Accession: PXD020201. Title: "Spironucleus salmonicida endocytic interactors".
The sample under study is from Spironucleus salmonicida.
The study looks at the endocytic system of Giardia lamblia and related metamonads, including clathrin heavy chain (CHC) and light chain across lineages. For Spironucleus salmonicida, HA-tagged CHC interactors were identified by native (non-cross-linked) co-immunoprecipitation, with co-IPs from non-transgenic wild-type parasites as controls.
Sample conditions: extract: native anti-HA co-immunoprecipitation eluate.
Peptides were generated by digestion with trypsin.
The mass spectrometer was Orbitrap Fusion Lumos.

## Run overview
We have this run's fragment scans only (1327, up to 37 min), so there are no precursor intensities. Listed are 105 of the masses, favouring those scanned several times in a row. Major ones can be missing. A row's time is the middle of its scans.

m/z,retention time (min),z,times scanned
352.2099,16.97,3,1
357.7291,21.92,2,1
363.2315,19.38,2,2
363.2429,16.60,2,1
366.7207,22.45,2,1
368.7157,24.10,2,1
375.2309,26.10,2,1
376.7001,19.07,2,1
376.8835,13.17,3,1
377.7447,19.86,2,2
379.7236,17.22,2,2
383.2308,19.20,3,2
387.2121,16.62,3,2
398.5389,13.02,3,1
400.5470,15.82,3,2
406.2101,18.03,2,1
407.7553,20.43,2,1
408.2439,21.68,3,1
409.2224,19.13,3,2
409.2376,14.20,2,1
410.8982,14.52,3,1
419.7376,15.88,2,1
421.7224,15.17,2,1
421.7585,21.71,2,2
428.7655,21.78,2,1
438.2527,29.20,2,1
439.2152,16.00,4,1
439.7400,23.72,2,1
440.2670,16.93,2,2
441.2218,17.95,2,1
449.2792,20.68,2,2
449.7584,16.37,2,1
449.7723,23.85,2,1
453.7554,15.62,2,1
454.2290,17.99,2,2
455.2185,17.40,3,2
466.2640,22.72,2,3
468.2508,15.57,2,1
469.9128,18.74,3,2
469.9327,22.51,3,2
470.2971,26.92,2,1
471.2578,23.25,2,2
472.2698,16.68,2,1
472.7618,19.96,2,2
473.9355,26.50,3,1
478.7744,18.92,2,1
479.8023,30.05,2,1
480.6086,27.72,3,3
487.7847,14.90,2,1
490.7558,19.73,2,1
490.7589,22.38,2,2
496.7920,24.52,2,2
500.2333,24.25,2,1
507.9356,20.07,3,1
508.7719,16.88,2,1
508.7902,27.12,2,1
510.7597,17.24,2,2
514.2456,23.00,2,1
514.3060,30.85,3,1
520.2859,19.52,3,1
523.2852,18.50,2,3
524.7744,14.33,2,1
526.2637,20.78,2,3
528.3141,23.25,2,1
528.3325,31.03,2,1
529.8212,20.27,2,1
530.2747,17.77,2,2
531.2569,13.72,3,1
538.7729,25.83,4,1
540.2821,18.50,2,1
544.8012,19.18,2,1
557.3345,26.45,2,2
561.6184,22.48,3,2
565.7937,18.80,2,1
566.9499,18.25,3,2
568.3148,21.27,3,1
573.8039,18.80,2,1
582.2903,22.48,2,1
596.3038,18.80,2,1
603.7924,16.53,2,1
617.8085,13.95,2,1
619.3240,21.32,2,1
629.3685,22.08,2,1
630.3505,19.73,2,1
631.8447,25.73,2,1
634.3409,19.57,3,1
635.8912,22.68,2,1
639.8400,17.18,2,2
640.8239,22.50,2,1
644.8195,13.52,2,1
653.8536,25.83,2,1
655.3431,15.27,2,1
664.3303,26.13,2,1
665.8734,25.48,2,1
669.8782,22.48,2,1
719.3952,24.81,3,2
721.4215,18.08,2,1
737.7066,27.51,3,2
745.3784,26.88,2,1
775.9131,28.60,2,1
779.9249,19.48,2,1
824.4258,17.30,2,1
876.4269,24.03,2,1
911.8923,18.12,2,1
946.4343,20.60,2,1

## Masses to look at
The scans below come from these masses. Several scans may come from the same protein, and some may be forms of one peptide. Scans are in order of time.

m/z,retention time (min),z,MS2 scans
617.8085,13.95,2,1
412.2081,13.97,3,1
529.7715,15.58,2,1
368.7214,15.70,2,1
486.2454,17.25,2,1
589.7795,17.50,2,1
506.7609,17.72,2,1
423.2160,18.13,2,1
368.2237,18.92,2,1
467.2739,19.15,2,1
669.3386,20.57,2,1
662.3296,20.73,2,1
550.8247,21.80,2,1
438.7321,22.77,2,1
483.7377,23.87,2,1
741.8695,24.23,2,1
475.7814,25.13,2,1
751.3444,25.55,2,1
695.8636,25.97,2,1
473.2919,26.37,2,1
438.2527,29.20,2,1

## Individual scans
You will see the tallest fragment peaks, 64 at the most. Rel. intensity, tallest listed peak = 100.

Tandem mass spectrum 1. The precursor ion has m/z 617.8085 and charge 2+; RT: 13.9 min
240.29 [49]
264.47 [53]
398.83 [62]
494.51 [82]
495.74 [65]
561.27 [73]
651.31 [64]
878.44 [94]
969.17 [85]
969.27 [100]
Proposed peptide: LDQNIDKM[+15.9949]NK [90%]
Identified fragments: 561.27 (y9++) | 651.31 (y5) | 878.44 (y7)

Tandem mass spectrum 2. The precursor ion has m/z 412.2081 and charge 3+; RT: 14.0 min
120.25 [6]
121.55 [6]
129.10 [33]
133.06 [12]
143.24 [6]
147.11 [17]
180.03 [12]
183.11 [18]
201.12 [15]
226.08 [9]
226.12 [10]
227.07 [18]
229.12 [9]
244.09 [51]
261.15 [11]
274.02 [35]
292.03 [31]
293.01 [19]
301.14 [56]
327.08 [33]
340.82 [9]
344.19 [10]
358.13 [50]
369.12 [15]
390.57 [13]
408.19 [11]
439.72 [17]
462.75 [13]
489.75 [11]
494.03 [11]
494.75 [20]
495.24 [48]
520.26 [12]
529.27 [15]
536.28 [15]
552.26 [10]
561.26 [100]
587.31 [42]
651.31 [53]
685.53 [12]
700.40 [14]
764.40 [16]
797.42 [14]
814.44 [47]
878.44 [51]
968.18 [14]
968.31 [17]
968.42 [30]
The same neutral mass as scan 1, in a different charge state and at about the same time. Recurring here: scan 1's y5, y7 and y9++.
Proposed peptide: LDQNIDKM[+15.9949]NK [99%]
Identified fragments: 129.10 (y1-H2O) | 147.11 (y1) | 201.12 (a2) | 229.12 (b2) | 261.15 (y2) | 344.19 (y3-CH4SO) | 358.13 (internal DQN) | 408.19 (y3) | 439.72 (y7++) | 494.75 (y8-H2O++) | 495.24 (y8-NH3++) | 529.27 (y9-CH4SO++) | 536.28 (y4) | 552.26 (y9-H2O++) | 561.26 (y9++) | 587.31 (y5-CH4SO) | 651.31 (y5) | 700.40 (y6-CH4SO) | 764.40 (y6) | 814.44 (y7-CH4SO) | 878.44 (y7)

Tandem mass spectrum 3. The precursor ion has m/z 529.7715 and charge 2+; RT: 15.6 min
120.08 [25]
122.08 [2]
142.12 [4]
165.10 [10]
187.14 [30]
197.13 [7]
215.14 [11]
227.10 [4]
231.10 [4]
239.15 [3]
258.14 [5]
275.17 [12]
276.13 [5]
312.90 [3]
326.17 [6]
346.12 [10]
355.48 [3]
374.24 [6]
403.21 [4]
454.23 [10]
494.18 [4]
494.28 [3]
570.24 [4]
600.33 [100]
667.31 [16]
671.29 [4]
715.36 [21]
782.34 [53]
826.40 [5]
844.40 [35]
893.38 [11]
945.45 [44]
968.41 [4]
Proposed peptide: ITEDPEVQK [99%]
Identified fragments: 187.14 (a2) | 197.13 (b2-H2O) | 215.14 (b2) | 227.10 (internal PE) | 231.10 (internal TE) | 258.14 (y2-NH3) | 275.17 (y2) | 326.17 (b3-H2O) | 346.12 (internal TED) | 374.24 (y3) | 454.23 (internal PEVQ) | 600.33 (y5) | 715.36 (y6) | 826.40 (y7-H2O) | 844.40 (y7) | 945.45 (y8)

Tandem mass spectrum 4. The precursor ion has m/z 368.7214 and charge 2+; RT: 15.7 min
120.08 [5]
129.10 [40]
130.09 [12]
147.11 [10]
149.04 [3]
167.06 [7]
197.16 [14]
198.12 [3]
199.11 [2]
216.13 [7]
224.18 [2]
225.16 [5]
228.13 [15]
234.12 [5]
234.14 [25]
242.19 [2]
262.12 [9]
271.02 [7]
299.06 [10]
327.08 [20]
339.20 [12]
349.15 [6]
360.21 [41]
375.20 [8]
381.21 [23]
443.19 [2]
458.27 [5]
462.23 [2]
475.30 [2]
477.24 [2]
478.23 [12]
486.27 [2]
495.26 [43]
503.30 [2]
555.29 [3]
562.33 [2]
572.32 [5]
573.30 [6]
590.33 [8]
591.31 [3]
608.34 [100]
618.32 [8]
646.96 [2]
Proposed peptide: unidentified

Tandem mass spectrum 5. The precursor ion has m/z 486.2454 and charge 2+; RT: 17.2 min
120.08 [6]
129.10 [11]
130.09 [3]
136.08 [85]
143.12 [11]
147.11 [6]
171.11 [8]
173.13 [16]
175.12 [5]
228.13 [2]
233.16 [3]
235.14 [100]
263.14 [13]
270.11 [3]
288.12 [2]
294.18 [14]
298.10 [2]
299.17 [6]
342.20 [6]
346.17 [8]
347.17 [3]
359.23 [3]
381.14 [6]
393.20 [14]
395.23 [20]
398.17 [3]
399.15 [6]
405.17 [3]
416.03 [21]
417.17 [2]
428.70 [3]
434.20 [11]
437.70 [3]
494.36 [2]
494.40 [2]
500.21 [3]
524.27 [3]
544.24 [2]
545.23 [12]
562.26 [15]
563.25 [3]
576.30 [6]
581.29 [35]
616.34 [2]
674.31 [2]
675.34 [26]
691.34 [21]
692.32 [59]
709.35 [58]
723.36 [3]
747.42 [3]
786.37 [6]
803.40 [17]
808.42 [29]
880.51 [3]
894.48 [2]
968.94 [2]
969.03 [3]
Proposed peptide: YVQGETFK [99%]
Identified fragments: 120.08 (imm(F)) | 129.10 (y1-H2O) | 130.09 (y1-NH3) | 136.08 (imm(Y)) | 147.11 (y1) | 228.13 (internal VQ) | 235.14 (a2) | 263.14 (b2) | 270.11 (internal GET-H2O) | 288.12 (internal GET) | 294.18 (y2) | 346.17 (y6-H2O++) | 395.23 (y3) | 524.27 (y4) | 581.29 (y5) | 691.34 (y6-H2O) | 692.32 (y6-NH3) | 709.35 (y6) | 808.42 (y7)

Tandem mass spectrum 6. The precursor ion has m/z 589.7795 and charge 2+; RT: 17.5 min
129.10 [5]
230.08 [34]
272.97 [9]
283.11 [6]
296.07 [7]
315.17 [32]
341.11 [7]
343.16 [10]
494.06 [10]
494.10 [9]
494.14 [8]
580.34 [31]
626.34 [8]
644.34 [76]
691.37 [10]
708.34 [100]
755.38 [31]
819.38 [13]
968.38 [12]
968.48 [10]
Proposed peptide: GGDIQPGM[+15.9949]LM[+15.9949]K [80%]; none of these [20%]
Identified fragments: 129.10 (y1-H2O) | 230.08 (b3) | 315.17 (a4) | 343.16 (b4) | 644.34 (y6-CH4SO) | 708.34 (y6) | 819.38 (y7-NH3)

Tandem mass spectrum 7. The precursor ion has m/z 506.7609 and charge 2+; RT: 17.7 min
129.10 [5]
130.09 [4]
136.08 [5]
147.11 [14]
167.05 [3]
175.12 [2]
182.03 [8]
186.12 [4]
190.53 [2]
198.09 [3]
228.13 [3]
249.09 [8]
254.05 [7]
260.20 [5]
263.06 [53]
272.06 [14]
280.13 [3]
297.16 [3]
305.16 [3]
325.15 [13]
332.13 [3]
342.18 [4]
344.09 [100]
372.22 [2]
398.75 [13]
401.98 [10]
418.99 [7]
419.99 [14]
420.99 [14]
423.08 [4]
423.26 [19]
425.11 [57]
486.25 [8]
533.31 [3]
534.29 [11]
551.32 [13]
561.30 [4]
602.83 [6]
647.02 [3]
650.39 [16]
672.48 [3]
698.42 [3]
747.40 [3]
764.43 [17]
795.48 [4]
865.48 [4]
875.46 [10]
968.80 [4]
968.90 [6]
Proposed peptide: M[+15.9949]TNVQYIK [99%]
Identified fragments: 129.10 (y1-H2O) | 130.09 (y1-NH3) | 136.08 (imm(Y)) | 147.11 (y1) | 249.09 (b2) | 260.20 (y2) | 342.18 (internal NVQ) | 423.26 (y3) | 533.31 (y4-H2O) | 534.29 (y4-NH3) | 551.32 (y4) | 650.39 (y5) | 747.40 (y6-NH3) | 764.43 (y6) | 865.48 (y7)

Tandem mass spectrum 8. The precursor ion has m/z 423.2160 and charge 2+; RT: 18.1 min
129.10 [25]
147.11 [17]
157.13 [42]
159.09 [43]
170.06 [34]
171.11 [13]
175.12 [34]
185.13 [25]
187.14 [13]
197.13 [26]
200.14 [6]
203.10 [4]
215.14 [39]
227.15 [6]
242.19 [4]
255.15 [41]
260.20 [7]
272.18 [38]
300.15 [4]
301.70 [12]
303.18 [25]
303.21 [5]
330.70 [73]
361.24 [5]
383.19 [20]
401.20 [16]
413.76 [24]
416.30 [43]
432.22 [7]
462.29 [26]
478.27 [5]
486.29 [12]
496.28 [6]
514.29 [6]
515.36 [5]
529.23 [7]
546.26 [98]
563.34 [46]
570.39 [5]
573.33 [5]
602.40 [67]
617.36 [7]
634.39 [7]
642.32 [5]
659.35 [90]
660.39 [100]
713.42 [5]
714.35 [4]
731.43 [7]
Proposed peptide: unassigned

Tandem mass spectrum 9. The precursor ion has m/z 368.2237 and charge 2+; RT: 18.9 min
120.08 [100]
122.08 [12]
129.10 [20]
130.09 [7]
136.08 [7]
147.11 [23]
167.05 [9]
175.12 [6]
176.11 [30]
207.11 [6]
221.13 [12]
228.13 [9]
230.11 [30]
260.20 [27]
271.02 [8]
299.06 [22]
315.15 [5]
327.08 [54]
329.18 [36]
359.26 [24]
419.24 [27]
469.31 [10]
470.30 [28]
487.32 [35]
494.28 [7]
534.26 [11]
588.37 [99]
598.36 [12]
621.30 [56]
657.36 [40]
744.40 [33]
Proposed peptide: unassigned

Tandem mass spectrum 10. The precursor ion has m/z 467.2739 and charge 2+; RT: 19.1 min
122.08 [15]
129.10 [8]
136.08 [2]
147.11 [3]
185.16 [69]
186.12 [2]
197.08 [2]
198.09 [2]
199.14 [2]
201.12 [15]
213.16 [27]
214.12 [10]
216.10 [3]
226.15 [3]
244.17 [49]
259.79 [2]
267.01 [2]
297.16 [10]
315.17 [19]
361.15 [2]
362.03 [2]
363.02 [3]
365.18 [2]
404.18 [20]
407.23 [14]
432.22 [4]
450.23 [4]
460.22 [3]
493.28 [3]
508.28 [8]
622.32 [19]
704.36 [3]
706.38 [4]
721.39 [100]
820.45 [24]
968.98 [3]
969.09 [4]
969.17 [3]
Proposed peptide: IVVNTYPK [99%]
Identified fragments: 129.10 (y1-H2O) | 136.08 (imm(Y)) | 147.11 (y1) | 185.16 (a2) | 186.12 (internal VN-CO) | 198.09 (internal NT-H2O) | 199.14 (internal VV) | 213.16 (b2) | 214.12 (internal VN) | 216.10 (internal NT) | 226.15 (y2-H2O) | 244.17 (y2) | 297.16 (internal VNT-H2O) | 315.17 (internal VNT) | 407.23 (y3) | 508.28 (y4) | 622.32 (y5) | 704.36 (y6-NH3) | 721.39 (y6) | 820.45 (y7)

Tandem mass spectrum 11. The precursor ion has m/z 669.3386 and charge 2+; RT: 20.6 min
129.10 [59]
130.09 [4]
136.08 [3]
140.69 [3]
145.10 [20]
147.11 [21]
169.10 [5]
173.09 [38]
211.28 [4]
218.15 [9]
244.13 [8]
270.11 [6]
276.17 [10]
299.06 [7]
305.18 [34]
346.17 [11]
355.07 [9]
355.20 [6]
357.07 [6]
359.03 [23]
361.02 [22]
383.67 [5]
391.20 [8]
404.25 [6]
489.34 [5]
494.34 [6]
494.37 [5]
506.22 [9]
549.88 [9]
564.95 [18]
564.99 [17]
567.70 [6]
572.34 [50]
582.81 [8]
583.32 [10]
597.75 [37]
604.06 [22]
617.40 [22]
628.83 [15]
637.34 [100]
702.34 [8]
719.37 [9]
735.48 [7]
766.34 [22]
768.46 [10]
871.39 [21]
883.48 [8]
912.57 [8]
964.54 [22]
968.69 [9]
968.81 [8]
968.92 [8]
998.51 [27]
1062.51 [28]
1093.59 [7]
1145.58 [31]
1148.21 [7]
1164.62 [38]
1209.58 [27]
Proposed peptide: KFDDLM[+15.9949]PAVSAK [99%]
Identified fragments: 129.10 (y1-H2O) | 130.09 (y1-NH3) | 147.11 (y1) | 218.15 (y2) | 276.17 (b2) | 305.18 (y3) | 355.20 (internal PAVS) | 383.67 (b6++) | 391.20 (b3) | 404.25 (y4) | 506.22 (b4) | 572.34 (y6) | 637.34 (precursor-CH4SO++) | 702.34 (y7-NH3) | 719.37 (y7) | 766.34 (b6) | 768.46 (y8-CH4SO) | 883.48 (y9-CH4SO) | 998.51 (y10-CH4SO) | 1062.51 (y10) | 1145.58 (y11-CH4SO) | 1209.58 (y11)

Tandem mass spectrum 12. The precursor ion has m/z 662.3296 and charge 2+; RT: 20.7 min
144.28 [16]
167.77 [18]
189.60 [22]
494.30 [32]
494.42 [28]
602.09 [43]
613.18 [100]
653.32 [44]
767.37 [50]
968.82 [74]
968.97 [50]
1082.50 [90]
Proposed peptide: QISDIQTAYER [60%]; none of these [40%]
Identified fragments: 653.32 (precursor-H2O++) | 767.37 (y6) | 1082.50 (y9)

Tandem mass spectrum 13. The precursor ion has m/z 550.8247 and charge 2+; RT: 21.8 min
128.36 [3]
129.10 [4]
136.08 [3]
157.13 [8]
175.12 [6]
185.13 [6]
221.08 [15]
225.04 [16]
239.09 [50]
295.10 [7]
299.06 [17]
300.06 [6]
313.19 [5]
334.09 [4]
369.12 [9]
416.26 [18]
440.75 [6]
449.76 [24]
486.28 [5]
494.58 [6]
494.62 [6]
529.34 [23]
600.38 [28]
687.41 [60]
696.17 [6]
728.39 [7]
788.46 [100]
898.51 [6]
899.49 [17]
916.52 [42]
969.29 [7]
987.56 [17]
Proposed peptide: LAQTSAIQLR [99%]
Identified fragments: 157.13 (a2) | 175.12 (y1) | 185.13 (b2) | 313.19 (b3) | 416.26 (y3) | 449.76 (y8-H2O++) | 529.34 (y4) | 600.38 (y5) | 687.41 (y6) | 788.46 (y7) | 898.51 (y8-H2O) | 899.49 (y8-NH3) | 916.52 (y8) | 987.56 (y9)

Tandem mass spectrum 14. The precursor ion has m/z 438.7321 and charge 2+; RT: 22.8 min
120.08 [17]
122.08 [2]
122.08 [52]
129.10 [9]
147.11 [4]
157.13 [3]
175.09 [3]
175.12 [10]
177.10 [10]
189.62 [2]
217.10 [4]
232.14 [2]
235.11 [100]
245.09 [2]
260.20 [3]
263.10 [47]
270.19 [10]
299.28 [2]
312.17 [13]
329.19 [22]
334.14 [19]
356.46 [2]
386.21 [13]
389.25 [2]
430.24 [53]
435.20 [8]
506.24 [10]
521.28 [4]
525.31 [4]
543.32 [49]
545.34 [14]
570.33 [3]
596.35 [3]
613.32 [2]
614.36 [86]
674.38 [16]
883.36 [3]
Proposed peptide: DFAITPGR [99%]
Identified fragments: 120.08 (imm(F)) | 175.12 (y1) | 232.14 (y2) | 235.11 (a2) | 245.09 (b2-H2O) | 263.10 (b2) | 312.17 (y3-NH3) | 329.19 (y3) | 334.14 (b3) | 430.24 (y4) | 525.31 (y5-H2O) | 543.32 (y5) | 596.35 (y6-H2O) | 614.36 (y6)

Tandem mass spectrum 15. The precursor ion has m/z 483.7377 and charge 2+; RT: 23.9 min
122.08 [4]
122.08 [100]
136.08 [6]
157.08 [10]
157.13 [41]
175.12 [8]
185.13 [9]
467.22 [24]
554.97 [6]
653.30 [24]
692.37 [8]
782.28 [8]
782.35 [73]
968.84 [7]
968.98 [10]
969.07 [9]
Proposed peptide: AIEWYER [98%]
Identified fragments: 136.08 (imm(Y)) | 157.13 (a2) | 175.12 (y1) | 185.13 (b2) | 467.22 (y3) | 653.30 (y4) | 782.35 (y5)

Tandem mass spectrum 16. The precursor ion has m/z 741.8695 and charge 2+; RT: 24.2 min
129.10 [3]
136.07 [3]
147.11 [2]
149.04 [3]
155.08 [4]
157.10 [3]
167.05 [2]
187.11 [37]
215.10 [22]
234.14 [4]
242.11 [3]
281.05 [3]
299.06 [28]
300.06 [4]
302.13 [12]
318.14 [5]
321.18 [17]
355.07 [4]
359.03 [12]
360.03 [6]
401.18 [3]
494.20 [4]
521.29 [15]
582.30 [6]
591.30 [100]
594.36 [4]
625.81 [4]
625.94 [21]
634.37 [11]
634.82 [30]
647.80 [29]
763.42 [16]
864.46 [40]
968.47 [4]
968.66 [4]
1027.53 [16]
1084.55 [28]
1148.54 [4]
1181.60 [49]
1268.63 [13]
Proposed peptide: DVSPGYTELSISSK [99%]
Identified fragments: 129.10 (y1-H2O) | 136.07 (imm(Y)) | 147.11 (y1) | 155.08 (internal PG) | 187.11 (a2) | 215.10 (b2) | 234.14 (y2) | 242.11 (internal SPG) | 302.13 (b3) | 318.14 (internal PGY) | 321.18 (y3) | 521.29 (y5) | 582.30 (y11-H2O++) | 591.30 (y11++) | 625.81 (y12-H2O++) | 634.37 (y6) | 634.82 (y12++) | 763.42 (y7) | 864.46 (y8) | 1027.53 (y9) | 1084.55 (y10) | 1181.60 (y11) | 1268.63 (y12)

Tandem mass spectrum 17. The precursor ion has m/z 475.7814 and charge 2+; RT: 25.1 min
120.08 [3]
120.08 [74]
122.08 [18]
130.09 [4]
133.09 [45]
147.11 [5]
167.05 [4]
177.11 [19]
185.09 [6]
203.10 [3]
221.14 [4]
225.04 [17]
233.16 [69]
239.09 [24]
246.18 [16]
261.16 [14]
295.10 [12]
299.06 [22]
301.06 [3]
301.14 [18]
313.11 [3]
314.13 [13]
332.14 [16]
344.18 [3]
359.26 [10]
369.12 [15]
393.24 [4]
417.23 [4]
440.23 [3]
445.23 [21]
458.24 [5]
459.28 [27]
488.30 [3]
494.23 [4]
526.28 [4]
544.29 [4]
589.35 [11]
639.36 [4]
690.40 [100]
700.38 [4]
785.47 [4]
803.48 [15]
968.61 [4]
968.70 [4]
Proposed peptide: FLTTEIVK [99%]
Identified fragments: 120.08 (imm(F)) | 130.09 (y1-NH3) | 147.11 (y1) | 185.09 (internal TT-H2O) | 203.10 (internal TT) | 233.16 (a2) | 246.18 (y2) | 261.16 (b2) | 314.13 (internal TTE-H2O) | 332.14 (internal TTE) | 344.18 (internal TEI) | 359.26 (y3) | 393.24 (y7-H2O++) | 445.23 (internal LTTE) | 488.30 (y4) | 589.35 (y5) | 690.40 (y6) | 785.47 (y7-H2O) | 803.48 (y7)

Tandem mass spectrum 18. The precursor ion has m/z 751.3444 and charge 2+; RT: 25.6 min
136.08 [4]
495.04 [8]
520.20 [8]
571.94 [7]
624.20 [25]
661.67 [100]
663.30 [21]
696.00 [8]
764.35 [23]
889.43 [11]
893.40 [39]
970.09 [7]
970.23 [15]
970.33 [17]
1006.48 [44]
Proposed peptide: ASSSYIETPFEDR [90%]
Identified fragments: 136.08 (imm(Y)) | 663.30 (y5) | 764.35 (y6) | 893.40 (y7) | 1006.48 (y8)

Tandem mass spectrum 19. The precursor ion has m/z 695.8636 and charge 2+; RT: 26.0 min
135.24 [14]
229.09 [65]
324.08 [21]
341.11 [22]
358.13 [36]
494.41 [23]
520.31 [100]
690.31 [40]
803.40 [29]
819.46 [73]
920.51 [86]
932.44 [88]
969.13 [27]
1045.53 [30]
Proposed peptide: NNELTVAEPYLK [90%]
Identified fragments: 229.09 (b2) | 341.11 (b3-NH3) | 358.13 (b3) | 520.31 (y4) | 819.46 (y7) | 920.51 (y8)
Apparently also in the isolation window: EAFLELNASDQR (2+), giving 690.31 (y6) | 803.40 (y7) | 932.44 (y8) | 1045.53 (y9)

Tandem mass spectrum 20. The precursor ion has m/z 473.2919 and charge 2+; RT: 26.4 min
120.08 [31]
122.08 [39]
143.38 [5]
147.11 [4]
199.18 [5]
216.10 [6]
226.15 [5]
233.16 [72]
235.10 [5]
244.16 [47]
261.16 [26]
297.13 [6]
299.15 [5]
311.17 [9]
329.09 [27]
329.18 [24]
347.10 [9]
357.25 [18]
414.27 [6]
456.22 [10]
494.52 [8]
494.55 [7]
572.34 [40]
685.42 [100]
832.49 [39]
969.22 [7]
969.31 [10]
Proposed peptide: IFISQLPK [99%]
Identified fragments: 120.08 (imm(F)) | 147.11 (y1) | 216.10 (internal SQ) | 226.15 (y2-H2O) | 233.16 (a2) | 244.16 (y2) | 261.16 (b2) | 311.17 (internal ISQ-H2O) | 329.18 (internal ISQ) | 357.25 (y3) | 572.34 (y5) | 685.42 (y6) | 832.49 (y7)

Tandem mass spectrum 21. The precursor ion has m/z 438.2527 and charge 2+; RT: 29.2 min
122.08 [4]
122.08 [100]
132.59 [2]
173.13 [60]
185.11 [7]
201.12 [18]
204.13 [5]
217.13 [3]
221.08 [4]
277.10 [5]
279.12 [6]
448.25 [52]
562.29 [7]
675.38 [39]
Proposed peptide: SLLNPFGK [99%]
Identified fragments: 173.13 (a2) | 201.12 (b2) | 204.13 (y2) | 448.25 (y4) | 562.29 (y5) | 675.38 (y6)

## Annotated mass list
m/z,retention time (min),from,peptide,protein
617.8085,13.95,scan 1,LDQNIDKM[+15.9949]NK,Uncharacterized protein (V6LX24)
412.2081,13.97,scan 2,LDQNIDKM[+15.9949]NK,Uncharacterized protein (V6LX24)
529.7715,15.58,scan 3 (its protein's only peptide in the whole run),ITEDPEVQK,mitogen-activated protein kinase kinase (V6LK51) (rests on one peptide)
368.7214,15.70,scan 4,unknown,-
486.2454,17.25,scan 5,YVQGETFK,Cilia- and flagella-associated protein 300 (V6LCG1)
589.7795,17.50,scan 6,GGDIQPGM[+15.9949]LM[+15.9949]K (uncertain),"Uncharacterized protein (V6LX24), if the peptide is right"
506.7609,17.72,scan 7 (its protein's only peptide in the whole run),M[+15.9949]TNVQYIK,Uncharacterized protein (V6LPL2) (rests on one peptide)
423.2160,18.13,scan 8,unknown,-
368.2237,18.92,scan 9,unknown,-
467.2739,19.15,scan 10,IVVNTYPK,Uncharacterized protein (V6LT13)
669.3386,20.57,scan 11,KFDDLM[+15.9949]PAVSAK,Cilia- and flagella-associated protein 300 (V6LCG1)
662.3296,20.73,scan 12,QISDIQTAYER (uncertain),"Tubulin specific chaperone C (V6LZU9), if the peptide is right"
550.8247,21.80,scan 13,LAQTSAIQLR,Tubulin specific chaperone C (V6LZU9)
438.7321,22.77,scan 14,DFAITPGR,Acyltransferase (S5TWZ5)
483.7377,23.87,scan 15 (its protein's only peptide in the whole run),AIEWYER,Leucine-rich repeat-containing protein (V6LRX8) (rests on one peptide)
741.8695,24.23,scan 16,DVSPGYTELSISSK,Cilia- and flagella-associated protein 300 (V6LCG1)
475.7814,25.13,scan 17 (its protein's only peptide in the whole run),FLTTEIVK,Aurora kinase (V6LK39) (rests on one peptide)
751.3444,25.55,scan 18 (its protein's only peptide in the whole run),ASSSYIETPFEDR,Uncharacterized protein (V6LFZ0) (rests on one peptide)
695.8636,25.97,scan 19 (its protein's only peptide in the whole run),NNELTVAEPYLK,Uncharacterized protein (V6LJV5) (rests on one peptide)
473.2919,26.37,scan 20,IFISQLPK,Uncharacterized protein (V6LT13)
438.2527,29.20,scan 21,SLLNPFGK,Acyltransferase (S5TWZ5)

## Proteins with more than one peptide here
- Scans 5, 11 and 16: 3 peptides of Cilia- and flagella-associated protein 300 (SS50377_18242, V6LCG1). These scans cover residues 80-113 of its 255 residues.
- Scans 10 and 20: 2 peptides of Uncharacterized protein (SS50377_16237, V6LT13). These scans cover residues 6-21 of its 262 residues.
- Scans 14 and 21: 2 peptides of Acyltransferase (SS50377_15535, S5TWZ5). These scans cover residues 169-176 and 265-272 of its 371 residues.